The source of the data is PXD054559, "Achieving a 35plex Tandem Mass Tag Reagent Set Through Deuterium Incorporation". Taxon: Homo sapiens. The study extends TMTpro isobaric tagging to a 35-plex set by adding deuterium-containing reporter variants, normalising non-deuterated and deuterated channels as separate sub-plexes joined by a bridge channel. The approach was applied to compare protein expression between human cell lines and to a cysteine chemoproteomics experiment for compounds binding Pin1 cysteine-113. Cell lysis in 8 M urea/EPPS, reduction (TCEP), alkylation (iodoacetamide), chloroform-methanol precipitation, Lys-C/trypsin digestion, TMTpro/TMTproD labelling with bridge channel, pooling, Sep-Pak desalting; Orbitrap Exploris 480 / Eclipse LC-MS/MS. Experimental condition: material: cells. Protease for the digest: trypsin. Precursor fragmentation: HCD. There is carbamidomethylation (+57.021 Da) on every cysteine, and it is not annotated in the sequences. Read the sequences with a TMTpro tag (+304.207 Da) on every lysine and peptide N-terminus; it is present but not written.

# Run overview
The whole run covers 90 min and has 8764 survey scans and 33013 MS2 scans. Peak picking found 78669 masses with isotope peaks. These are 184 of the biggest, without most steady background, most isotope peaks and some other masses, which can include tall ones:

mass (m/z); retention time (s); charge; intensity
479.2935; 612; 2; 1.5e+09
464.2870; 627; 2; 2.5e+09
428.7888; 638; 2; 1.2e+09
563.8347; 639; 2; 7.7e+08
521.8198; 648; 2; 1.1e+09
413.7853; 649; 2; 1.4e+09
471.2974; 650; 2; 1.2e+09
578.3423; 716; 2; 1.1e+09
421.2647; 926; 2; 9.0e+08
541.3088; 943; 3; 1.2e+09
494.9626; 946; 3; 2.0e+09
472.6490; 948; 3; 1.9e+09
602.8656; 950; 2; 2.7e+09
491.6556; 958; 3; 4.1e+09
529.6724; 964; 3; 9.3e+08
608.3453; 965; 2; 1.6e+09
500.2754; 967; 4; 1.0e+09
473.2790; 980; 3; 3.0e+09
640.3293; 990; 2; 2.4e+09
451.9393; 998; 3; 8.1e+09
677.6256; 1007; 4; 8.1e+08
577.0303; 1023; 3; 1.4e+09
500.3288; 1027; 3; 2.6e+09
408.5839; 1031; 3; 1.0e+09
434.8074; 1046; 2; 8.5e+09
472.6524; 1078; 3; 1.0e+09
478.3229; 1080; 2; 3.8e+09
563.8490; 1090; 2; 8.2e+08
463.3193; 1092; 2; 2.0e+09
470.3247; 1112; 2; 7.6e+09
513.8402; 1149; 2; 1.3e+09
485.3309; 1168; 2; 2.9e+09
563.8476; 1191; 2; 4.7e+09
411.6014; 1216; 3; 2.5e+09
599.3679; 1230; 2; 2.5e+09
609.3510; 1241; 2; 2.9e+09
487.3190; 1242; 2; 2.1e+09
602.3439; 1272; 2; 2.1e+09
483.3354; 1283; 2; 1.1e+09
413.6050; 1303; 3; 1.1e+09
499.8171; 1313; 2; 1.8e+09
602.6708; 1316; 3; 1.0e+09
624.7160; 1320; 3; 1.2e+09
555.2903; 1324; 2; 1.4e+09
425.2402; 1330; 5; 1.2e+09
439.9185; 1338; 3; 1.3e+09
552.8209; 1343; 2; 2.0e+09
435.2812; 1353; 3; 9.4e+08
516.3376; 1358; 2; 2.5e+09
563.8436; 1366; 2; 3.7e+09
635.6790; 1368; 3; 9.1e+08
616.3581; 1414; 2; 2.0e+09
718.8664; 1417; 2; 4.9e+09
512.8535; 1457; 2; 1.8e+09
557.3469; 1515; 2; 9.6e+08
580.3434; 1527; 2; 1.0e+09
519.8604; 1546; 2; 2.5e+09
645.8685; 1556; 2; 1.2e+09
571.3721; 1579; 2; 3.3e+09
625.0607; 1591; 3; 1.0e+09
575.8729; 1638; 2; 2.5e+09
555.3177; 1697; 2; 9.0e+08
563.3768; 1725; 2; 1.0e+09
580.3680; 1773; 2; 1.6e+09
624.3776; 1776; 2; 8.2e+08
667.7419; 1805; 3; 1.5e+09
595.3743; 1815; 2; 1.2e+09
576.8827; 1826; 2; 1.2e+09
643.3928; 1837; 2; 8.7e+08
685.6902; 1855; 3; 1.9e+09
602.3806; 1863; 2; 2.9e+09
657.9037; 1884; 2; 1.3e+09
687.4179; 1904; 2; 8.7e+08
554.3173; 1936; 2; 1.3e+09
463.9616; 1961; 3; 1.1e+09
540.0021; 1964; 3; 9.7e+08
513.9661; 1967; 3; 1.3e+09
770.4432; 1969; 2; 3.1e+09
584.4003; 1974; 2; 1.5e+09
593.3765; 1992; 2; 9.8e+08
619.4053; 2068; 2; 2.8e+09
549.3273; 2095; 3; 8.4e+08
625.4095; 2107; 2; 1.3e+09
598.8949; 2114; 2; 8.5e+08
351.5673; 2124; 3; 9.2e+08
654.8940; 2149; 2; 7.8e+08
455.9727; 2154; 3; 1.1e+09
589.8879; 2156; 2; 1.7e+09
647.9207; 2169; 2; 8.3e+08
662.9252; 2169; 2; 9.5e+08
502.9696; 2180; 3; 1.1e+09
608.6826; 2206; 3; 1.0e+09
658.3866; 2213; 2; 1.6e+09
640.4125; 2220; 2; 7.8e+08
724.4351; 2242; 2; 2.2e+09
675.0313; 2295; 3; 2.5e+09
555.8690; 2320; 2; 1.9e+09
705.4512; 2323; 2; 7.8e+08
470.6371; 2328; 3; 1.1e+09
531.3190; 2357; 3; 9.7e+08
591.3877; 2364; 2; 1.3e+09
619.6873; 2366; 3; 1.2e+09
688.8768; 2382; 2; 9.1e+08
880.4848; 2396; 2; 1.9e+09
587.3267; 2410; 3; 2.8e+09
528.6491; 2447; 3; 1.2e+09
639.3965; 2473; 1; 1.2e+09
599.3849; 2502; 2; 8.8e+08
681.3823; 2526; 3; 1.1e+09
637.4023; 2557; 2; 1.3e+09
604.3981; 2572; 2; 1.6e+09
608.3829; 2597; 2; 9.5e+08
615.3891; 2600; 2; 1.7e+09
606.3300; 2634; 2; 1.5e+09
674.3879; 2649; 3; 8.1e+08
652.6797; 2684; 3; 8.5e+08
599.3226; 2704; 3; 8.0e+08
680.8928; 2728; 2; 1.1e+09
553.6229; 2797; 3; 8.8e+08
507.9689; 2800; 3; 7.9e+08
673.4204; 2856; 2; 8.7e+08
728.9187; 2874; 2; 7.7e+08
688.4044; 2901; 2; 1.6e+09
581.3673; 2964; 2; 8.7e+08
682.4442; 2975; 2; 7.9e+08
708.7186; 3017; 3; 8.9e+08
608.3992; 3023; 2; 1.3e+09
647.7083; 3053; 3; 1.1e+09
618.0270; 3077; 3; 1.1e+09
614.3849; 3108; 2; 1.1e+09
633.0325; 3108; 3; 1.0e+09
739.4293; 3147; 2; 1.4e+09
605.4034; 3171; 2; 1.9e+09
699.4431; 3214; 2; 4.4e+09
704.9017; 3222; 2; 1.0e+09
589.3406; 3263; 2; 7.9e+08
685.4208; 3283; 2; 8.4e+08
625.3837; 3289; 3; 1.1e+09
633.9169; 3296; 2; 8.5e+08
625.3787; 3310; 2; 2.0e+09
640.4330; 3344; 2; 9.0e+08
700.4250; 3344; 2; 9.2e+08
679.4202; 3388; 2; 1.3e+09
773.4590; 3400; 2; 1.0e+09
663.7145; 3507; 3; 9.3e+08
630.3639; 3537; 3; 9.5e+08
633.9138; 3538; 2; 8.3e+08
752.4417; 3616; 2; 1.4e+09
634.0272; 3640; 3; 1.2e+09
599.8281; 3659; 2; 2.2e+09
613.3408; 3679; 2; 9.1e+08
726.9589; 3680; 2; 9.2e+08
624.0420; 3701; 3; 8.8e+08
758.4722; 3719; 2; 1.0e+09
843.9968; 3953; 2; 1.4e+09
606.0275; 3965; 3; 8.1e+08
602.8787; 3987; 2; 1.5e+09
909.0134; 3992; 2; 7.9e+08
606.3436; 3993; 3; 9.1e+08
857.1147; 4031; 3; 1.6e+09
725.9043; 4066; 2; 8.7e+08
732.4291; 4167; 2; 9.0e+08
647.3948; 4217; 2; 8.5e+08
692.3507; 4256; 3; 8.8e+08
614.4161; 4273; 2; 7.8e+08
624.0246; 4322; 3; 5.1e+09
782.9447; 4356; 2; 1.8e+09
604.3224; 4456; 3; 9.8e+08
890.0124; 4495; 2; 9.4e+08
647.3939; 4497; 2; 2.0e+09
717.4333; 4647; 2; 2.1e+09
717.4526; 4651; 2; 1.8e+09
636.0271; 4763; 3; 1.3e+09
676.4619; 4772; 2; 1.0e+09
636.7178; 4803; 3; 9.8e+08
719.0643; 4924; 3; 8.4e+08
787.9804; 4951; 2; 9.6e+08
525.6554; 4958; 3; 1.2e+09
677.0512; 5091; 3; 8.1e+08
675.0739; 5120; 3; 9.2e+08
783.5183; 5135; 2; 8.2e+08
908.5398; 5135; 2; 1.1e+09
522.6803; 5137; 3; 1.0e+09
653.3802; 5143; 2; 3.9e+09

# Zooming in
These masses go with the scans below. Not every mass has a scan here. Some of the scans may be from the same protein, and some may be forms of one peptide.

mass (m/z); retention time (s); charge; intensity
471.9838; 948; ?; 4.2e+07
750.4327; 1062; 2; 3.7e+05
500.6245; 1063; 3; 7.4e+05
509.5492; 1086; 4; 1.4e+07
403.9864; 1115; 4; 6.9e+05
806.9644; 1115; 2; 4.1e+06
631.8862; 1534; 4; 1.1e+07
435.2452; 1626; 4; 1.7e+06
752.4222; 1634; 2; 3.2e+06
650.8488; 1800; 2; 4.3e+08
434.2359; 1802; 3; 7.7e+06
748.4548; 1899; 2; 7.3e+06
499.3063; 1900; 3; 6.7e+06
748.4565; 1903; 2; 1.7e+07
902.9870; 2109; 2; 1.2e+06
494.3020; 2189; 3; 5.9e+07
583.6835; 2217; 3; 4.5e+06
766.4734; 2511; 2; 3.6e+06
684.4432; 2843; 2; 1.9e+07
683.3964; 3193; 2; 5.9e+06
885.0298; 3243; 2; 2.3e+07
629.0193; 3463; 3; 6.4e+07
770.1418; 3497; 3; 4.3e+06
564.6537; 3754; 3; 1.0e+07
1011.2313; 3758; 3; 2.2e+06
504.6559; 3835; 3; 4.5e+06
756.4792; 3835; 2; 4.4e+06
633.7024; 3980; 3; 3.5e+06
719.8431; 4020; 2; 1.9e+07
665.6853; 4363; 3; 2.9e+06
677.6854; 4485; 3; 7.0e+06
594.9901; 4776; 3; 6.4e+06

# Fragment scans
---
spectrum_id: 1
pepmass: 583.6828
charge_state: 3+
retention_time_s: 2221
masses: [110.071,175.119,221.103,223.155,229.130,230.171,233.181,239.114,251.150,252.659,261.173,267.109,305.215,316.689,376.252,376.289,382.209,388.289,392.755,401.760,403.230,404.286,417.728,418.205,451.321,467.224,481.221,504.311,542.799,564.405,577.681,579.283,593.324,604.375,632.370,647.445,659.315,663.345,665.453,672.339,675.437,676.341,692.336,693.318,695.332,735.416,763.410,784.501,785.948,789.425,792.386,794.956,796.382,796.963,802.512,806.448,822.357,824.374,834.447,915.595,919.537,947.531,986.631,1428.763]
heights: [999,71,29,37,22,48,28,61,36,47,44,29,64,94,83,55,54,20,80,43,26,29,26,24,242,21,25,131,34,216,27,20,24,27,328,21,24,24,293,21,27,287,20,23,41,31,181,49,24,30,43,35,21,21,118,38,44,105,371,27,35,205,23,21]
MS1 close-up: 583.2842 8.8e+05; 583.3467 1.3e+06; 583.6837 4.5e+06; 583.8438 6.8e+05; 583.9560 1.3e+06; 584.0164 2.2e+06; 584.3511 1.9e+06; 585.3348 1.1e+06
Ion assignments: 110.071 Imm-H, 221.103 int HT-H2O, 223.155 int LH-CO, 239.114 int HT, 251.150 int LH, 305.215 cleaved tag, 376.252 b1, 392.755 y4-H2O²⁺, 401.760 y4²⁺, 451.321 y1, 504.311 b2, 542.799 b7²⁺, 564.405 y2, 577.681 parent-H2O³⁺, 593.324 b8²⁺, 604.375 a3, 632.370 b3, 647.445 y3-H2O, 665.453 y3, 735.416 a4, 763.410 b4, 784.501 y4-H2O, 802.512 y4, 806.448 a5, 834.447 b5, 915.595 y5, 919.537 a6, 947.531 b6, 986.631 y6
Candidate peptides:
1. AQQMALHTLK (near certain)

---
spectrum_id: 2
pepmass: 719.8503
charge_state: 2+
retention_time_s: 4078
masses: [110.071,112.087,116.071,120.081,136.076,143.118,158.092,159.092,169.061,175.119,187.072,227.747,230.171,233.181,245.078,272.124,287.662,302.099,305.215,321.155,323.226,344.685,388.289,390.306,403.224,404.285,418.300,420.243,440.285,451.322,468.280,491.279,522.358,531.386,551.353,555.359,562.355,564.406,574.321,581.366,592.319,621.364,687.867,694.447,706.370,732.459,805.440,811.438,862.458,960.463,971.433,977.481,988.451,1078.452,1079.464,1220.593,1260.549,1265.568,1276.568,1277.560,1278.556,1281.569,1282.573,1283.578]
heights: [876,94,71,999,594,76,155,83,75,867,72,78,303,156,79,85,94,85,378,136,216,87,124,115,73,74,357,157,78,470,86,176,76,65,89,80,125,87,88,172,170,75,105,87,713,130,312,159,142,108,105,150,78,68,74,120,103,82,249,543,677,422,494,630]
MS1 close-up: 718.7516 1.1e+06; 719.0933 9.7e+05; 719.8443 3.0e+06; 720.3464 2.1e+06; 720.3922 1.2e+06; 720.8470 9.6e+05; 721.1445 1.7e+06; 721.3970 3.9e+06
Ion assignments: -
Candidate peptides: no reliable match

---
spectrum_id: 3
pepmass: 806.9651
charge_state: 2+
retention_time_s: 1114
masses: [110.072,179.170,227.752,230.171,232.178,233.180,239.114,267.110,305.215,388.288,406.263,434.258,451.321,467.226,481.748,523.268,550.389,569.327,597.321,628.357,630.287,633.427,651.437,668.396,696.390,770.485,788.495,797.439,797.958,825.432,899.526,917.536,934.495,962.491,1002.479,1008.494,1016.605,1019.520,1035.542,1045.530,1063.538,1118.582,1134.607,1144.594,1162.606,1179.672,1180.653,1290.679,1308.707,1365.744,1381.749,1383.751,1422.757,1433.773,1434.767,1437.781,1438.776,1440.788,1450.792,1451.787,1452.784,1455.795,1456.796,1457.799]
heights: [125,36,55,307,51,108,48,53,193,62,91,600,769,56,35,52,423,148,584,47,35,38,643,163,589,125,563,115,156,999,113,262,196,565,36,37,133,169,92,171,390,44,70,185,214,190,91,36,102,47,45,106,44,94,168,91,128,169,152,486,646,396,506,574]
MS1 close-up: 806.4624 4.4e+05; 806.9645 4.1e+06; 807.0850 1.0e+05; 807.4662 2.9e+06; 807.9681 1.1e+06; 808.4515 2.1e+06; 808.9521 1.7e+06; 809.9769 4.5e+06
Ion assignments: 110.072 Imm-H, 239.114 int HT, 267.110 int EH, 305.215 cleaved tag, 406.263 a1, 434.258 b1, 451.321 y1, 467.226 int VEHT, 481.748 b5²⁺, 523.268 b6-H2O²⁺, 550.389 y2, 569.327 a2, 597.321 b2, 633.427 y3-H2O, 651.437 y3, 668.396 a3, 696.390 b3, 770.485 y4-H2O, 788.495 y4, 797.439 a4, 797.958 parent-H2O²⁺, 825.432 b4, 899.526 y5-H2O, 917.536 y5, 934.495 a5, 962.491 b5, 1016.605 y6, 1035.542 a6, 1045.530 b6-H2O, 1063.538 b6, 1134.607 a7, 1144.594 b7-H2O, 1162.606 b7, 1179.672 y7
Candidate peptides:
1. EYVEHTVK (near certain)

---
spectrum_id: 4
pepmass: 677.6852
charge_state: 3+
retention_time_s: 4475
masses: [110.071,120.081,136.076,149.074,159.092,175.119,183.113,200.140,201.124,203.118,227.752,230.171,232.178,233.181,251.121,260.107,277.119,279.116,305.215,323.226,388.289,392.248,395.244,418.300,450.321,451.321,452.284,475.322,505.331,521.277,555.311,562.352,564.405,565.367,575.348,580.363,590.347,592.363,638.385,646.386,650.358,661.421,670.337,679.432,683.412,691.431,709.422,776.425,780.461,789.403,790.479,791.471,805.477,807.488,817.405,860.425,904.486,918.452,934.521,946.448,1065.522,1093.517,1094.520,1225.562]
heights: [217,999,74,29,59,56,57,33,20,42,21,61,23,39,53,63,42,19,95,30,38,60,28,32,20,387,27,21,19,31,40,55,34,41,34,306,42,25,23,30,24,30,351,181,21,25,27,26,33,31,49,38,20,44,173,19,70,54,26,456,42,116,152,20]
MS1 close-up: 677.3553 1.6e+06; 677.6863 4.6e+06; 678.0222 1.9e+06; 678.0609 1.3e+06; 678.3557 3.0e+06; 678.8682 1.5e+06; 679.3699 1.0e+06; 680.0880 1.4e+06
Ion assignments: 120.081 Imm-F, 136.076 Imm-Y, 251.121 int FM-CO, 260.107 int MQ, 277.119 int FE, 279.116 int FM, 305.215 cleaved tag, 392.248 b1, 395.244 y4-H2O²⁺, 451.321 y1, 555.311 b2, 562.352 y2-H2O, 580.363 y2, 661.421 y3-H2O, 670.337 b3, 679.432 y3, 807.488 y4, 817.405 b4, 918.452 a5, 946.448 b5, 1065.522 a6, 1093.517 b6, 1094.520 b6 isotope
Candidate peptides:
1. SYDFEFMQVEK (near certain)

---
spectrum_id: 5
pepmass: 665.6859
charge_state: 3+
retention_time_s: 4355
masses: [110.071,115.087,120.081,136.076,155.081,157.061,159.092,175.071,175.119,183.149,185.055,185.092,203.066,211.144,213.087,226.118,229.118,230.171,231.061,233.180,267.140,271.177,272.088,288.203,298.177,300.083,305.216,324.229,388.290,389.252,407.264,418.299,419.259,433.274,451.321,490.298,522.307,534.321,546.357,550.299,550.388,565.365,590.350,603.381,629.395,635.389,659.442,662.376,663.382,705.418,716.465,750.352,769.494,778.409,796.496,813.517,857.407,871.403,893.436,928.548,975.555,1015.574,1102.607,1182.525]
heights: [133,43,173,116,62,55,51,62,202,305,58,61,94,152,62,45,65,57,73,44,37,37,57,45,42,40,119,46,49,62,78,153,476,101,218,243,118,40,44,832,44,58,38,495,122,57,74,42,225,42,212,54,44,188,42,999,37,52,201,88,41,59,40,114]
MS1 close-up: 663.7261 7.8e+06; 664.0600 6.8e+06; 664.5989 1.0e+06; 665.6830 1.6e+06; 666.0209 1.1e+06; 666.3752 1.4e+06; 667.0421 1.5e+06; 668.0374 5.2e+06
Ion assignments: 157.061 int SS-H2O, 175.071 int SS, 175.119 y1, 183.149 int PI-CO, 185.055 int DS-H2O, 185.092 int DP-CO, 203.066 int DS, 211.144 int PI, 213.087 int DP, 229.118 int LD, 231.061 int DD, 271.177 y2-NH3, 288.203 y2, 305.216 cleaved tag, 324.229 int PIL, 389.252 y3, 407.264 y7²⁺, 419.259 b1, 490.298 y4, 522.307 a2, 550.299 b2, 603.381 y5, 635.389 a3, 663.382 b3, 716.465 y6, 778.409 b4, 796.496 y7-NH3, 813.517 y7, 893.436 b5, 928.548 y8, 1015.574 y9, 1102.607 y10, 1182.525 b8
Candidate peptides:
1. NMLDDSSDPILTTIR (near certain)

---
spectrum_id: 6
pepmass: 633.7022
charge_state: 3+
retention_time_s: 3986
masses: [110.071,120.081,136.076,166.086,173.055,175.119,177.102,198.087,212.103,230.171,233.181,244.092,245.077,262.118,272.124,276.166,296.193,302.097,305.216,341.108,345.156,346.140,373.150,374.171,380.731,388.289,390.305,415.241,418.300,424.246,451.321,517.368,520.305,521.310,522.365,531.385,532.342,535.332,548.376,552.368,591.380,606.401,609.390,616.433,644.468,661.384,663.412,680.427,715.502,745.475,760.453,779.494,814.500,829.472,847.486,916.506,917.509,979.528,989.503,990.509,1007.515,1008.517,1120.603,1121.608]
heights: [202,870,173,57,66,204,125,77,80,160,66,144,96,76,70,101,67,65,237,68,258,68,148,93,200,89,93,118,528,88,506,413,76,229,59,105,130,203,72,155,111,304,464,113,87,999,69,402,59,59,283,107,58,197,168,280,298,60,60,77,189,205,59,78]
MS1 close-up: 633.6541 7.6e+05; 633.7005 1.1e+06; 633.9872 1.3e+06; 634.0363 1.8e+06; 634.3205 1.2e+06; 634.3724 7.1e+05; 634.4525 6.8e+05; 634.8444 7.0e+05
Ion assignments: 244.092 int GGE, 296.193 y3-H2O²⁺, 305.216 cleaved tag, 390.305 a1, 418.300 b1, 451.321 y1, 532.342 b3, 552.368 y2, 591.380 y3-H2O, 609.390 y3, 661.384 b4, 680.427 y4, 760.453 b5, 779.494 y5, 829.472 b6-H2O, 847.486 b6, 989.503 b7-H2O, 1007.515 b7, 1008.517 b7 isotope, 1120.603 b8, 1121.608 b8 isotope
Candidate peptides:
1. LGGEVSCLVAGTK (near certain)

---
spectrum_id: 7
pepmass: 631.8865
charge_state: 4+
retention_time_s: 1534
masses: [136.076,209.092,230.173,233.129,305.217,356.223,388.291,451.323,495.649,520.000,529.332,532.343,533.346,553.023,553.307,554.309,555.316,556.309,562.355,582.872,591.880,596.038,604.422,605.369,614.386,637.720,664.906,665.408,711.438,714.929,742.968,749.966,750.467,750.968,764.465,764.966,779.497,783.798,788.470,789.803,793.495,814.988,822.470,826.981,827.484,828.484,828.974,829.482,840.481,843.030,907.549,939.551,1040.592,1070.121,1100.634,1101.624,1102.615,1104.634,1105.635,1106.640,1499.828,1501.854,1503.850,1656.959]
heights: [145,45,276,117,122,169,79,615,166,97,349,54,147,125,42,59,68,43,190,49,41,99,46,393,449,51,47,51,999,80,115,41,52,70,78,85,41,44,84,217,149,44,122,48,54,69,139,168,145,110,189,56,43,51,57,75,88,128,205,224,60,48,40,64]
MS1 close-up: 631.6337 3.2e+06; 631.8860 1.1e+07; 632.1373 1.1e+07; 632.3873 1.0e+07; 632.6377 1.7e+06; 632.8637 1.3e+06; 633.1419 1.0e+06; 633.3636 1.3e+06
Ion assignments: 136.076 Imm-Y, 305.217 cleaved tag, 356.223 y3²⁺, 451.323 y1, 495.649 b5³⁺, 529.332 b6³⁺, 562.355 b7³⁺, 605.369 b8³⁺, 614.386 y2, 637.720 b9³⁺, 711.438 y3, 742.968 b5²⁺, 793.495 b6²⁺, 822.470 y4-H2O, 840.481 y4, 843.030 b7²⁺, 907.549 b8²⁺, 939.551 y5, 1040.592 y6
Candidate peptides:
1. KKEGETVEPYK (near certain)

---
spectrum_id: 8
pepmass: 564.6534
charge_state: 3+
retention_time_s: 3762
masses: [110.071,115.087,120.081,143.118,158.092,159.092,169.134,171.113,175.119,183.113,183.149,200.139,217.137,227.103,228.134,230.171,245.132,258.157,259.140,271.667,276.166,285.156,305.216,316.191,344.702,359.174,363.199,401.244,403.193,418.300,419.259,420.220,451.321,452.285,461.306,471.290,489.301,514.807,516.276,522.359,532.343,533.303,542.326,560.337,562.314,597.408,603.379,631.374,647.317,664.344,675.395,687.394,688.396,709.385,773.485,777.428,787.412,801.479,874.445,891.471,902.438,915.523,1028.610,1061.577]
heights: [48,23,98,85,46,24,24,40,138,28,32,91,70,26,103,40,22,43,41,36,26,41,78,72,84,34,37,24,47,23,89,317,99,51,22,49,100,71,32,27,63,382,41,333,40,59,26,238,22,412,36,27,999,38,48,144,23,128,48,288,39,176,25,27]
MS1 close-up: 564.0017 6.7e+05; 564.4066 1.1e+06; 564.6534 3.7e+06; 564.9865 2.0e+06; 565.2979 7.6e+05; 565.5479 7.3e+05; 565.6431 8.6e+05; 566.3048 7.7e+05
Ion assignments: 143.118 int GI-CO, 158.092 y1-NH3, 171.113 int GI, 175.119 y1, 200.139 int IN-CO, 217.137 int LM-CO, 228.134 int IN, 245.132 int LM, 258.157 y2-H2O, 259.140 y2-NH3, 276.166 y2, 285.156 int GIN, 305.216 cleaved tag, 359.174 int NLM, 363.199 y3, 403.193 y4-NH3, 420.220 y4, 461.306 a2, 471.290 b2-H2O, 489.301 b2, 516.276 y5-NH3, 532.343 a3, 533.303 y5, 542.326 b3-H2O, 560.337 b3, 603.379 a4, 631.374 b4, 647.317 y6-NH3, 664.344 y6, 688.396 b5, 773.485 a6, 777.428 y7, 801.479 b6, 874.445 y8-NH3, 891.471 y8, 915.523 b7, 1028.610 b8, 1061.577 y10
Candidate peptides:
1. PSAAGINLMIGSTR (near certain)

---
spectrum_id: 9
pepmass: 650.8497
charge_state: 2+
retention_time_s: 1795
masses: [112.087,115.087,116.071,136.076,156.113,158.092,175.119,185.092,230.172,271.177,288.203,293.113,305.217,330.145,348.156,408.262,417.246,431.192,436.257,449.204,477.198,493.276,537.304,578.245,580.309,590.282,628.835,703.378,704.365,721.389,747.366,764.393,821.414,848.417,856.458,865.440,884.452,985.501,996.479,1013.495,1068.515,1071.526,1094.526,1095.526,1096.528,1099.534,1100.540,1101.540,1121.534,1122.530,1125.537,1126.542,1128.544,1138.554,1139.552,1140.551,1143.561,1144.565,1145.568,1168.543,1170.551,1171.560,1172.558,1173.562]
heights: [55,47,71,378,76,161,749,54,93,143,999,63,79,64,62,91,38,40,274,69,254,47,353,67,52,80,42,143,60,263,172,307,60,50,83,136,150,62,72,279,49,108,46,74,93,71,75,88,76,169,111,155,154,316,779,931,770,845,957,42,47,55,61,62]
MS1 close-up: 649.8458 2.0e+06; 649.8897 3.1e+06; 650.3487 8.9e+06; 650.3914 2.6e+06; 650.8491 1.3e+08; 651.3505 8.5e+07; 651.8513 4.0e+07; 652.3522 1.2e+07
Ion assignments: 112.087 Imm-R-NH3, 136.076 Imm-Y, 158.092 y1-NH3, 175.119 y1, 271.177 y2-NH3, 288.203 y2, 305.217 cleaved tag, 330.145 int PSY-H2O, 348.156 int PSY, 408.262 a1, 417.246 y3, 436.257 b1, 449.204 int TPSY, 477.198 int PSYE, 537.304 b2, 580.309 y4, 590.282 int PSYEI, 703.378 b4-H2O, 721.389 b4, 747.366 y6-NH3, 764.393 y6, 848.417 y7-NH3, 856.458 a5, 865.440 y7, 884.452 b5, 985.501 a6, 1013.495 b6
Candidate peptides:
1. MTPSYEIR (near certain)

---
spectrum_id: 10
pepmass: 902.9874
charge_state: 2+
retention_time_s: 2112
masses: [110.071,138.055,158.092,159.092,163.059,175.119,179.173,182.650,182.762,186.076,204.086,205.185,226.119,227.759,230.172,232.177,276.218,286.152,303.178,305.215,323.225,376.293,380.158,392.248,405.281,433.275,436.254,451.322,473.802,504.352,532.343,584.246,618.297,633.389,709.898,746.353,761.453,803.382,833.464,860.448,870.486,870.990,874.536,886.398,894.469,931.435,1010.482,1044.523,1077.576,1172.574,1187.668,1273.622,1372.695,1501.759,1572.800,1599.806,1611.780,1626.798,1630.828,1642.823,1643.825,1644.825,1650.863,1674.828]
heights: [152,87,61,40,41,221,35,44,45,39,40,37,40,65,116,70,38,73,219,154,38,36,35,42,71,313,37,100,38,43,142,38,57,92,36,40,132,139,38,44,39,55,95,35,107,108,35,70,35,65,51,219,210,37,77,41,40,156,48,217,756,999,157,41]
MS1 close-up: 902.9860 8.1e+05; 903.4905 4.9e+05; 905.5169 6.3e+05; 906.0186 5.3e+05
Ion assignments: 158.092 y1-NH3, 159.092 Imm-W, 175.119 y1, 286.152 y2-NH3, 303.178 y2, 305.215 cleaved tag, 405.281 a1, 433.275 b1, 504.352 a2, 532.343 b2, 618.297 y4, 633.389 b3, 746.353 y5, 761.453 b4, 803.382 y6, 874.536 b5, 894.469 parent-NH3²⁺, 931.435 y7, 1044.523 y8, 1172.574 y9, 1187.668 b8, 1273.622 y10, 1372.695 y11, 1630.828 b11
Candidate peptides:
1. QVTQLQGQWEQR (near certain)

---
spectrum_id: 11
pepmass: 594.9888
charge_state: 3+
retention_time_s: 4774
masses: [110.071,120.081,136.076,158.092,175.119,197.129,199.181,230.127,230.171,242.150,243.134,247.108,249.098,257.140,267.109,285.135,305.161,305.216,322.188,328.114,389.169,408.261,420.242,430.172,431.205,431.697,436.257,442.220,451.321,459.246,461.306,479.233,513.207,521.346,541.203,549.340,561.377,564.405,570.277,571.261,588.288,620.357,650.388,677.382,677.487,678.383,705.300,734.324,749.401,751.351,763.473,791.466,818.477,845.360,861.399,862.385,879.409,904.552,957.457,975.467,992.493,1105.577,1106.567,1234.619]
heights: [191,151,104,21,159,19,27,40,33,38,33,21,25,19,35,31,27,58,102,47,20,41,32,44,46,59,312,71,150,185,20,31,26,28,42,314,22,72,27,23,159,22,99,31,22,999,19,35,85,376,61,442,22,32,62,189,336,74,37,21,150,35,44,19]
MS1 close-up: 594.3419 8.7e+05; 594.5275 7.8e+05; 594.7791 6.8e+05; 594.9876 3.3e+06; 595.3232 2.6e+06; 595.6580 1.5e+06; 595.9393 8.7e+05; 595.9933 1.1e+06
Ion assignments: 110.071 Imm-H, 120.081 Imm-F, 136.076 Imm-Y, 158.092 y1-NH3, 175.119 y1, 230.127 y3²⁺, 242.150 int LQ, 243.134 int LE, 249.098 int EH-H2O, 257.140 int HF-CO, 267.109 int EH, 285.135 int HF, 305.161 y2-NH3, 305.216 cleaved tag, 322.188 y2, 408.261 a1, 430.172 int YEH, 431.205 y6-H2O²⁺, 431.697 y6-NH3²⁺, 436.257 b1, 442.220 y3-NH3, 459.246 y3, 521.346 a2, 549.340 b2, 570.277 y4-H2O, 571.261 y4-NH3, 588.288 y4, 650.388 a3, 678.383 b3, 734.324 y5-NH3, 751.351 y5, 763.473 a4, 791.466 b4, 861.399 y6-H2O, 862.385 y6-NH3, 879.409 y6, 904.552 b5, 975.467 y7-NH3, 992.493 y7, 1105.577 y8, 1234.619 y9
Candidate peptides:
1. MLELLQYEHFR (near certain)

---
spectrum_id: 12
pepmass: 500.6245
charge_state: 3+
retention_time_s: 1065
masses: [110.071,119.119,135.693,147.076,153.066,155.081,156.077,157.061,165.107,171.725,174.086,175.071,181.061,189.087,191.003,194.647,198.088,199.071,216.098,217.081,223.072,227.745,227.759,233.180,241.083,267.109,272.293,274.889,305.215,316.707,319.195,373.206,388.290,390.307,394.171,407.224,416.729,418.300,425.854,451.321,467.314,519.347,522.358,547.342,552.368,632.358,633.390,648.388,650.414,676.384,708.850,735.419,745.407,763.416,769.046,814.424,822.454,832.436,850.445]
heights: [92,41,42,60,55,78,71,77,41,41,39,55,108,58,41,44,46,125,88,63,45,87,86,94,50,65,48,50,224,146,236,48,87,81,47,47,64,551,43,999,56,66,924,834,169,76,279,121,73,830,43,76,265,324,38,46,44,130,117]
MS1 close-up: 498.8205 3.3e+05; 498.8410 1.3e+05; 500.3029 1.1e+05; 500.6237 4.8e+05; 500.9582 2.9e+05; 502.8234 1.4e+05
Ion assignments: 147.076 int SS-CO, 157.061 int SS-H2O, 175.071 int SS, 189.087 int ES-CO, 198.088 int SQ-H2O, 199.071 int ES-H2O, 216.098 int SQ, 217.081 int ES, 305.215 cleaved tag, 390.307 a1, 418.300 b1, 451.321 y1, 519.347 a2, 522.358 y2, 547.342 b2, 633.390 y3-NH3, 648.388 a3, 650.414 y3, 676.384 b3, 735.419 a4, 745.407 b4-H2O, 763.416 b4, 822.454 a5, 832.436 b5-H2O, 850.445 b5
Candidate peptides:
1. LEESSQAK (near certain)

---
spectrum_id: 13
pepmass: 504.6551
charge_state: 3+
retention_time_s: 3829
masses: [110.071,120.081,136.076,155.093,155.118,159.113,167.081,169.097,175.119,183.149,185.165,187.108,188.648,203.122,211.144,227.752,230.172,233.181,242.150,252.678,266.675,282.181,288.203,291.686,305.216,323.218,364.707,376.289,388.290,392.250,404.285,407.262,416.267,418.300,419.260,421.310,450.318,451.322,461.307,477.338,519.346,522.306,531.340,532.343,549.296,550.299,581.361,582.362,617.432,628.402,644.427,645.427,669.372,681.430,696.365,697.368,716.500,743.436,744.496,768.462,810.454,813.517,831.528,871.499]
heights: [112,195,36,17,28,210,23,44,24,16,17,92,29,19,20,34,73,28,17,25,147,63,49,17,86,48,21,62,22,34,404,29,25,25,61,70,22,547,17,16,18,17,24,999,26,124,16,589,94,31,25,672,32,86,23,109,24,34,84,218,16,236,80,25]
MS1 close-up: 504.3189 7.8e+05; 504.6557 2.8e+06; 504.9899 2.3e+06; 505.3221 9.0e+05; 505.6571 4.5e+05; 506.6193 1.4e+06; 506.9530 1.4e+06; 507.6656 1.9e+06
Ion assignments: 159.113 int VS-CO, 169.097 int VS-H2O, 187.108 int VS, 242.150 int QL, 291.686 y2²⁺, 305.216 cleaved tag, 376.289 a1, 404.285 b1, 451.322 y1, 532.343 b2, 582.362 y2, 617.432 a3, 628.402 b3-NH3, 645.427 b3, 681.430 y3, 716.500 a4, 744.496 b4, 768.462 y4, 813.517 b5-H2O, 831.528 b5
Candidate peptides:
1. VQLVSVMK (near certain)

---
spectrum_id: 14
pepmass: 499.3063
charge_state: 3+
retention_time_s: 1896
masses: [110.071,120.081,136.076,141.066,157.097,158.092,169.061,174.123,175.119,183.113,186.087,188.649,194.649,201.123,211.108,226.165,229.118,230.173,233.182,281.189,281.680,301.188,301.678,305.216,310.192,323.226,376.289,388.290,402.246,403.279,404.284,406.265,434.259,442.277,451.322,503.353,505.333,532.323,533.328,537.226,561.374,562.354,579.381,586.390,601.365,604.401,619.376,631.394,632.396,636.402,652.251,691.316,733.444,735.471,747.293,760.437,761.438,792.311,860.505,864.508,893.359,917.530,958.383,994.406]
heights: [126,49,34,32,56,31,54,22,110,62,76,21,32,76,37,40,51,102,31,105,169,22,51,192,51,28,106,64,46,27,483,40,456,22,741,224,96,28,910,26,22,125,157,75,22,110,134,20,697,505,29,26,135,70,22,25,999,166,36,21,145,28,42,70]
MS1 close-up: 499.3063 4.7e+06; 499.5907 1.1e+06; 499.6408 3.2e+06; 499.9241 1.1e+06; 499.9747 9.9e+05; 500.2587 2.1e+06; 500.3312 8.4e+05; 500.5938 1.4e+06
Ion assignments: 157.097 int VG, 158.092 int GQ-CO, 186.087 int GQ, 201.123 int VE-CO, 211.108 int VE-H2O, 226.165 y1²⁺, 229.118 int VE, 281.680 y2-NH3²⁺, 305.216 cleaved tag, 310.192 y3-NH3²⁺, 406.265 a1, 434.259 b1, 451.322 y1, 505.333 a2, 533.328 b2, 561.374 y2-H2O, 562.354 y2-NH3, 579.381 y2, 604.401 a3, 619.376 y3-NH3, 632.396 b3, 636.402 y3, 733.444 a4, 735.471 y4, 761.438 b4, 860.505 b5, 864.508 y5, 917.530 b6
Candidate peptides:
1. EVVEVGQK (near certain)

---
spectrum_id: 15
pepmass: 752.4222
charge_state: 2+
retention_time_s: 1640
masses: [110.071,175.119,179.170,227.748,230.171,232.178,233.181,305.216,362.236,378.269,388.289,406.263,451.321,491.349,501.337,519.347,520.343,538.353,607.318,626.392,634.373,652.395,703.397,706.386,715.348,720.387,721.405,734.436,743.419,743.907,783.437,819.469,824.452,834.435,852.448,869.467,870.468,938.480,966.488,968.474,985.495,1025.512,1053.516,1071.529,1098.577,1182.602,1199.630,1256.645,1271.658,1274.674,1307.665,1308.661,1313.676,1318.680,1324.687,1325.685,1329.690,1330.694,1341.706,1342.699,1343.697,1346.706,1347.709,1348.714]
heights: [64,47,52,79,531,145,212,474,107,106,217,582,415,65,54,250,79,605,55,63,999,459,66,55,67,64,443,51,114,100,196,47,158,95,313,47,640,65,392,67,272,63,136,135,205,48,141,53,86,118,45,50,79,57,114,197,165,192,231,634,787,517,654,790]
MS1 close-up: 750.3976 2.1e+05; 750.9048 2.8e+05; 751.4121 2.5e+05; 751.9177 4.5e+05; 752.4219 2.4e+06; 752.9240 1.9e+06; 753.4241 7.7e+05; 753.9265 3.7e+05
Ion assignments: 305.216 cleaved tag, 378.269 a1, 406.263 b1, 451.321 y1, 491.349 a2, 501.337 b2-H2O, 519.347 b2, 520.343 y2-H2O, 538.353 y2, 634.373 b3, 652.395 y3, 703.397 b4-H2O, 721.405 b4, 743.419 parent-H2O²⁺, 743.907 parent-NH3²⁺, 783.437 y4, 824.452 a5, 834.435 b5-H2O, 852.448 b5, 870.468 y5, 966.488 b6, 968.474 y6-NH3, 985.495 y6, 1053.516 b7, 1098.577 y7
Candidate peptides:
1. TLDSMNSK (near certain)

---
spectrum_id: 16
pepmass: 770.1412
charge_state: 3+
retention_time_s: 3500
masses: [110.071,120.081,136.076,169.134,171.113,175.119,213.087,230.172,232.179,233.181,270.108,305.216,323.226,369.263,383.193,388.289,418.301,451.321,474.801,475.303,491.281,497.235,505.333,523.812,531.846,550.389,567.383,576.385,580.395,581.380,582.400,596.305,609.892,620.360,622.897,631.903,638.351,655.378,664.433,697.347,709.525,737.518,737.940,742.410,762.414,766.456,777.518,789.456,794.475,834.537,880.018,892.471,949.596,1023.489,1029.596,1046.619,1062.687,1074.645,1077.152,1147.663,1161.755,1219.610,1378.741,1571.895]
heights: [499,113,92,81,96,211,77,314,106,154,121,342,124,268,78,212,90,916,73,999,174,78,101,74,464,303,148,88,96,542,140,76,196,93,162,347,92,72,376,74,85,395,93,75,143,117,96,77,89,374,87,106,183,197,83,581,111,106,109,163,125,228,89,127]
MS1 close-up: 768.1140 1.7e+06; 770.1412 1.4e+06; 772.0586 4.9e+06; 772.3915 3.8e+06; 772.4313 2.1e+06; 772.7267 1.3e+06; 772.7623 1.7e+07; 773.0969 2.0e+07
Ion assignments: 171.113 int GL, 213.087 int PD, 270.108 int PN[Deamidated]G, 305.216 cleaved tag, 369.263 b1²⁺, 383.193 int PN[Deamidated]GL, 451.321 y1, 475.303 b3²⁺, 497.235 int PN[Deamidated]GLN, 523.812 y7²⁺, 531.846 b4²⁺, 550.389 y2, 581.380 b5²⁺, 596.305 int PN[Deamidated]GLNV, 622.897 b6-H2O²⁺, 631.903 b6²⁺, 664.433 y3, 709.525 a1, 737.518 b1, 737.940 b8²⁺, 766.456 b9²⁺, 777.518 y4, 834.537 y5, 880.018 b11²⁺, 949.596 b3, 1029.596 y7-NH3, 1046.619 y7, 1062.687 b4, 1147.663 y8, 1161.755 b5, 1571.895 y12
Candidate peptides:
1. KPDIVTPN[Deamidated]GLNVK (near certain)

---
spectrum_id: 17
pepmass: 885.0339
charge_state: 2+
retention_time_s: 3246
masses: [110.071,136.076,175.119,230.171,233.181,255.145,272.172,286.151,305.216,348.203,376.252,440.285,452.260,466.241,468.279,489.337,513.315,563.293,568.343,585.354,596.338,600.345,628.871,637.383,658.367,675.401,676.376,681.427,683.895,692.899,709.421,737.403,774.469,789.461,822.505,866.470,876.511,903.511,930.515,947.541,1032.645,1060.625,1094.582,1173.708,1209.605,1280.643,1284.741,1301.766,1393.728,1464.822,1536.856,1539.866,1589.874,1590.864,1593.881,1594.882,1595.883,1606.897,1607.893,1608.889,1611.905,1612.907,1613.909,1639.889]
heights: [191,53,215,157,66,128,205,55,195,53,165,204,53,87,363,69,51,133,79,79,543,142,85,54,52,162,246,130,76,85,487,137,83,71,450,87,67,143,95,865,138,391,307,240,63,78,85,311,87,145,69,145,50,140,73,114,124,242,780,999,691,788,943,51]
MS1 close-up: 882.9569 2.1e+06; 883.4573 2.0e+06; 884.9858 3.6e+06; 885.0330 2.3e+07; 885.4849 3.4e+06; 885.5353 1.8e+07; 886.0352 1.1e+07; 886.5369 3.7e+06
Ion assignments: 110.071 Imm-H, 136.076 Imm-Y, 175.119 y1, 255.145 y2-NH3, 272.172 y2, 305.216 cleaved tag, 348.203 int PLH, 440.285 a1, 466.241 int LHSQ, 468.279 b1, 513.315 y4, 563.293 int PLHSQ, 568.343 a2, 585.354 b7²⁺, 596.338 b2, 600.345 y5, 628.871 b8²⁺, 676.376 int PLHSQI, 681.427 a3, 683.895 b9-H2O²⁺, 692.899 b9²⁺, 709.421 b3, 737.403 y6, 789.461 b11-NH3²⁺, 822.505 b4, 876.511 parent-NH3²⁺, 930.515 y8-NH3, 947.541 y8, 1032.645 b6, 1060.625 y9, 1173.708 y10, 1284.741 y11-NH3, 1301.766 y11
Candidate peptides:
1. YQILPLHSQIPR (very likely)
Likely also present: ALADVEVTYTVQR, charge 2, m/z 884.99; its peaks: 489.337 b2, 675.401 b4, 774.469 b5, 866.470 y7, 903.511 b6, 1094.582 y9, 1209.605 y10, 1280.643 y11, 1393.728 y12

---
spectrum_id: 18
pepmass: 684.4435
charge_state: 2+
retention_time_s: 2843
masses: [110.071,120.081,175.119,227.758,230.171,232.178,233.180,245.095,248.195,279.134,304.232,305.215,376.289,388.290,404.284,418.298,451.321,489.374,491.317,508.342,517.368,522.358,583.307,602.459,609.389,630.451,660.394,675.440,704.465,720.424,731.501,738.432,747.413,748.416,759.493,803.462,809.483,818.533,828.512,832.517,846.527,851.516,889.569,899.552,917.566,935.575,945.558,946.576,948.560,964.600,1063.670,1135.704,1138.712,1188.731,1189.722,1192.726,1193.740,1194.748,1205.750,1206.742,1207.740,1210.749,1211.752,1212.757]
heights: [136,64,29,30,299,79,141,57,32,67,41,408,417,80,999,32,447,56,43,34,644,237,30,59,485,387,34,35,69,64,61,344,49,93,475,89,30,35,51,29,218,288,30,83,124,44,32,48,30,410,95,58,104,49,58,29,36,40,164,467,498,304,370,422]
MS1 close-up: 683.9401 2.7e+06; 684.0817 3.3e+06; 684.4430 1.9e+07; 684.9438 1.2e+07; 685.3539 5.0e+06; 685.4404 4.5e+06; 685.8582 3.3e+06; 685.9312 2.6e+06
Ion assignments: 305.215 cleaved tag, 376.289 a1, 404.284 b1, 451.321 y1, 489.374 a2, 517.368 b2, 522.358 y2, 602.459 a3, 609.389 y3, 630.451 b3, 675.440 parent-H2O²⁺, 720.424 y4-H2O, 731.501 a4, 738.432 y4, 759.493 b4, 818.533 a5, 828.512 b5-H2O, 846.527 b5, 851.516 y5, 889.569 a6, 899.552 b6-H2O, 917.566 b6, 964.600 y6
Candidate peptides:
1. VLLESAK (near certain)

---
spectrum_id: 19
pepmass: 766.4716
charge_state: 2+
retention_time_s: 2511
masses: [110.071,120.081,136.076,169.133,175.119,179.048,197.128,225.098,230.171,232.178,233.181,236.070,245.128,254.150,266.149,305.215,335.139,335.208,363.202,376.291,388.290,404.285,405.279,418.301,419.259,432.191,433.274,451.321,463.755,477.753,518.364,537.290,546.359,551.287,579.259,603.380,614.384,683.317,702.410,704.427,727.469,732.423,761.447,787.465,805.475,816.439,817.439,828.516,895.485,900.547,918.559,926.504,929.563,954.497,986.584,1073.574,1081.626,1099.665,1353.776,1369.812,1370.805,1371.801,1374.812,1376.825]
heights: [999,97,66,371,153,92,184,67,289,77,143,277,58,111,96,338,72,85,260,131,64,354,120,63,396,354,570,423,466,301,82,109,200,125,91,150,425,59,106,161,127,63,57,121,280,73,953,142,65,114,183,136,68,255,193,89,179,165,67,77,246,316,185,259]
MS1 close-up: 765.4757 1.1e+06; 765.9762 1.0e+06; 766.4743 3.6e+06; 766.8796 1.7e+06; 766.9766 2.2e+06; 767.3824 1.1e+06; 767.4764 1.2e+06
Ion assignments: 136.076 Imm-Y, 305.215 cleaved tag, 405.279 a1, 433.274 b1, 451.321 y1, 603.380 b3, 614.384 y2, 704.427 b4, 727.469 y3, 787.465 b5-H2O, 805.475 b5, 828.516 y4, 900.547 b6-H2O, 918.559 b6, 929.563 y5, 1081.626 b7, 1099.665 y7
Candidate peptides:
1. QVATTIYK (likely)

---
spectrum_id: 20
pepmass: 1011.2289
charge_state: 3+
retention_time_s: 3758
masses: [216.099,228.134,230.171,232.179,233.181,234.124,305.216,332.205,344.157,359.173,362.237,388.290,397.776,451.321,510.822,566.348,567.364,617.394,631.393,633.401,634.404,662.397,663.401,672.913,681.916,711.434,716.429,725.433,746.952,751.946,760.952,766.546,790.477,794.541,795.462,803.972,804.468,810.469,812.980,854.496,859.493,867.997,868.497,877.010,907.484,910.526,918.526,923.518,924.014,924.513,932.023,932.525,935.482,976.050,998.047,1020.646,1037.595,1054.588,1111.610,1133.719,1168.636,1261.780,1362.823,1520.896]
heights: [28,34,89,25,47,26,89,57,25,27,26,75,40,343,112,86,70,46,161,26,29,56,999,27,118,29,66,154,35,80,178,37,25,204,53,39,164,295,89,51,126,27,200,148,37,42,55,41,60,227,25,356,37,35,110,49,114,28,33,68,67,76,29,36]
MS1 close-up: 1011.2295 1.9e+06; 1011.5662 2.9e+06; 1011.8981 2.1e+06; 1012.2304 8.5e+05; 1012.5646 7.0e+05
Ion assignments: 216.099 int SQ, 228.134 int LN, 305.216 cleaved tag, 332.205 y3²⁺, 344.157 int SQQ, 359.173 int MLN, 362.237 b1, 397.776 b2²⁺, 451.321 y1, 510.822 b4²⁺, 566.348 y2, 567.364 b5²⁺, 631.393 b6²⁺, 663.401 y3, 672.913 b7-H2O²⁺, 681.916 b7²⁺, 716.429 b8-H2O²⁺, 725.433 b8²⁺, 751.946 b9-H2O²⁺, 760.952 b9²⁺, 766.546 a2, 794.541 b2, 795.462 b10-H2O²⁺, 804.468 b10²⁺, 810.469 y4, 859.493 b11-H2O²⁺, 868.497 b11²⁺, 907.484 y5-NH3, 923.518 b12-H2O²⁺, 924.014 b12-NH3²⁺, 924.513 y5, 932.525 b12²⁺, 998.047 b13²⁺, 1037.595 y6, 1054.588 b14²⁺, 1111.610 b15²⁺, 1133.719 b5, 1168.636 y7, 1261.780 b6, 1362.823 b7, 1520.896 b9
Candidate peptides:
1. GKPELQTSASQQMLNFPDK (near certain)

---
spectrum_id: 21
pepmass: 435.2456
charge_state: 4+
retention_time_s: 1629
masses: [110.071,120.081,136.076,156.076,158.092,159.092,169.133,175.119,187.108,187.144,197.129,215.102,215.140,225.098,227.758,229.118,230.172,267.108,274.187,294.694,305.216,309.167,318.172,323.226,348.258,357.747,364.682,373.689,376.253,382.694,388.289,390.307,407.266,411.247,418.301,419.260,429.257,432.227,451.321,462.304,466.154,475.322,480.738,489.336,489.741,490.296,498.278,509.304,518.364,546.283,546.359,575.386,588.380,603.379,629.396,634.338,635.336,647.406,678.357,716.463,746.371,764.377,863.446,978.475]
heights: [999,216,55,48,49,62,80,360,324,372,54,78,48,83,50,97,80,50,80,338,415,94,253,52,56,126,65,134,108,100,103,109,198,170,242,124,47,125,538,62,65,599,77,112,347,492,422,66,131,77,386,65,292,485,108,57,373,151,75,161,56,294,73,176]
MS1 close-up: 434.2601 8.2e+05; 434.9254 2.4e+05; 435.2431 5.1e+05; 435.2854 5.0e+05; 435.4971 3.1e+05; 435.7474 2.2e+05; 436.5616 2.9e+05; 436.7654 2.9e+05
Ion assignments: 110.071 Imm-H, 158.092 y1-NH3, 175.119 y1, 187.108 int DV-CO, 187.144 int TI-CO, 197.129 int TI-H2O, 215.102 int DV, 215.140 int TI, 225.098 int HS, 229.118 int ID, 267.108 int EH, 274.187 y2, 305.216 cleaved tag, 309.167 y5-H2O²⁺, 318.172 y5²⁺, 373.689 y6-H2O²⁺, 382.694 y6²⁺, 390.307 a1, 411.247 y3, 418.301 b1, 432.227 y7²⁺, 475.322 b2, 480.738 y8-H2O²⁺, 489.741 y8²⁺, 498.278 y4, 518.364 a3, 546.283 y9²⁺, 546.359 b3, 629.396 b4-H2O, 635.336 y5, 647.406 b4, 746.371 y6-H2O, 764.377 y6, 863.446 y7, 978.475 y8
Candidate peptides:
1. LGATIDVEHSHVR (near certain)

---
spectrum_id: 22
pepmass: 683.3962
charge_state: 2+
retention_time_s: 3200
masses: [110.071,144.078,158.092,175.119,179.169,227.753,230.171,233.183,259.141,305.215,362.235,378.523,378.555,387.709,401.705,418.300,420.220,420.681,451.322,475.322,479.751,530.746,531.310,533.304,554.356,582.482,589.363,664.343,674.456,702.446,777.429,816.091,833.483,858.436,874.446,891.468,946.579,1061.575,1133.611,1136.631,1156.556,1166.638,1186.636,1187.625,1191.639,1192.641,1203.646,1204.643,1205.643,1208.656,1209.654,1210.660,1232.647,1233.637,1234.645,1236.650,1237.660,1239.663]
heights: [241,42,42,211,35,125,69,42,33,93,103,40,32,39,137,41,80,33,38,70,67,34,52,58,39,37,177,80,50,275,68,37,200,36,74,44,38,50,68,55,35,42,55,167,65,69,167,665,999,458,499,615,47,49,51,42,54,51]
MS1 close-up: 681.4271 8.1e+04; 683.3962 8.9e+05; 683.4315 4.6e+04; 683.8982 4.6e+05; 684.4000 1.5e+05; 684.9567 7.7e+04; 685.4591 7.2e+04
Relative to scan 8, the neutral mass is about 326.16 Da lighter. Shared peaks include that scan's y1, y4, y5, y6, y7 and y8. Moved by the same mass: that scan's b5 to 362.235 (b1 here), b6 to 475.322 (b2 here), b7 to 589.363 (b3 here), b8 to 702.446 (b4 here).
Ion assignments: 158.092 y1-NH3, 175.119 y1, 259.141 y2-NH3, 305.215 cleaved tag, 362.235 b1, 420.220 y4, 475.322 b2, 533.304 y5, 589.363 b3, 664.343 y6, 674.456 a4, 702.446 b4, 777.429 y7, 833.483 b5, 874.446 y8-NH3, 891.468 y8, 946.579 b6
Candidate peptides:
1. GINLMIGSTR (near certain)

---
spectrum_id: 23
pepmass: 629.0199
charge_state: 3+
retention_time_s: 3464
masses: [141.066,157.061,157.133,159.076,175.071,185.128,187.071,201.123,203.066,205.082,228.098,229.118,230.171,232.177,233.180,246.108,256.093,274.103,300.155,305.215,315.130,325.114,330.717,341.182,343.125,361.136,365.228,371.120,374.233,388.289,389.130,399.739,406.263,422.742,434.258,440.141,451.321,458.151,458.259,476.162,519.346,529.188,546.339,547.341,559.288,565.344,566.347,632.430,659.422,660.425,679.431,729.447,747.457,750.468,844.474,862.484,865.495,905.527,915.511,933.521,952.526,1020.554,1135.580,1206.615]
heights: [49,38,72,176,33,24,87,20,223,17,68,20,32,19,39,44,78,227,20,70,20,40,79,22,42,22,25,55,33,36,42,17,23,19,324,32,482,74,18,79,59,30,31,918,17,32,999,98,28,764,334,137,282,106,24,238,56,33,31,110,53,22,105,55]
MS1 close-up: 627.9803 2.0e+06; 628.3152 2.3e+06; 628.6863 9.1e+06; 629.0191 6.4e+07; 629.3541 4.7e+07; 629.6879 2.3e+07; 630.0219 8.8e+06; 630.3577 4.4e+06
Ion assignments: -
Candidate peptides: no reliable match

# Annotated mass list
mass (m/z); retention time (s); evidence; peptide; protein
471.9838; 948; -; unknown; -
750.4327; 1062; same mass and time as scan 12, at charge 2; LEESSQAK; CDC42BPG
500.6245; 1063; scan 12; LEESSQAK; CDC42BPG
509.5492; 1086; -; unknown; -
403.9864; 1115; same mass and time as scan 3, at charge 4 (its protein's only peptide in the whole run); EYVEHTVK; DNAJC8 (rests on one peptide)
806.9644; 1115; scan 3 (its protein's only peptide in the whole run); EYVEHTVK; DNAJC8 (rests on one peptide)
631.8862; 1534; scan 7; KKEGETVEPYK; DHX9
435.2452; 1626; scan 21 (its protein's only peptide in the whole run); LGATIDVEHSHVR; RRAGA (rests on one peptide)
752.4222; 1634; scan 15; TLDSMNSK; GYS1
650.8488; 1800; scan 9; MTPSYEIR; DHX9
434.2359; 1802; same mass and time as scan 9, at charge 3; MTPSYEIR; DHX9
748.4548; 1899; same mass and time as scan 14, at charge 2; EVVEVGQK; SLK
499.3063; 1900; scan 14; EVVEVGQK; SLK
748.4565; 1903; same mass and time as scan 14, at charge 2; EVVEVGQK; SLK
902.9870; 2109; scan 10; QVTQLQGQWEQR; CDC42BPG
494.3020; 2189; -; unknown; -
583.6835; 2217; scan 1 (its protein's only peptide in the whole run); AQQMALHTLK; SPATA20 (rests on one peptide)
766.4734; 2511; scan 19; QVATTIYK (uncertain); -
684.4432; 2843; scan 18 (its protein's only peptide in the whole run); VLLESAK; HS6ST2 (rests on one peptide)
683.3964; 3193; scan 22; GINLMIGSTR; DHX9
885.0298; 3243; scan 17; YQILPLHSQIPR; DHX9
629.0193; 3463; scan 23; unknown; -
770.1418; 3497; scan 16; KPDIVTPN[Deamidated]GLNVK; GYS1
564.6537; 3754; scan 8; PSAAGINLMIGSTR; DHX9
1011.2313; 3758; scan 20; GKPELQTSASQQMLNFPDK; a variant or close relative of SMARCC2
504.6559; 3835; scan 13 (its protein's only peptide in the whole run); VQLVSVMK; NCDN (rests on one peptide)
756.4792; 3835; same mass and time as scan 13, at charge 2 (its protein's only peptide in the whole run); VQLVSVMK; NCDN (rests on one peptide)
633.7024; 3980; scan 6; LGGEVSCLVAGTK; ETFA
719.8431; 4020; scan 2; unknown; -
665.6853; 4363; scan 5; NMLDDSSDPILTTIR; GYS1
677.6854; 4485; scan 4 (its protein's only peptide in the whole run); SYDFEFMQVEK; VPS26A (rests on one peptide)
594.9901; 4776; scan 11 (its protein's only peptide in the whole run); MLELLQYEHFR; MED31 (rests on one peptide)

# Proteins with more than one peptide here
- Scans 5, 15 and 16: 3 peptides of Glycogen [starch] synthase, muscle (GYS1, P13807). These scans cover residues 90-97, 273-285 and 447-461 of its 737 residues.
- Scans 7, 8, 9, 17 and 22: 5 peptides of ATP-dependent RNA helicase A (DHX9, Q08211). These scans cover residues 17-24, 265-275, 681-692 and 1141-1154 of its 1270 residues.
- Scans 10 and 12: 2 peptides of Serine/threonine-protein kinase MRCK gamma (CDC42BPG, Q6DT37). These scans cover residues 567-586 of its 1551 residues.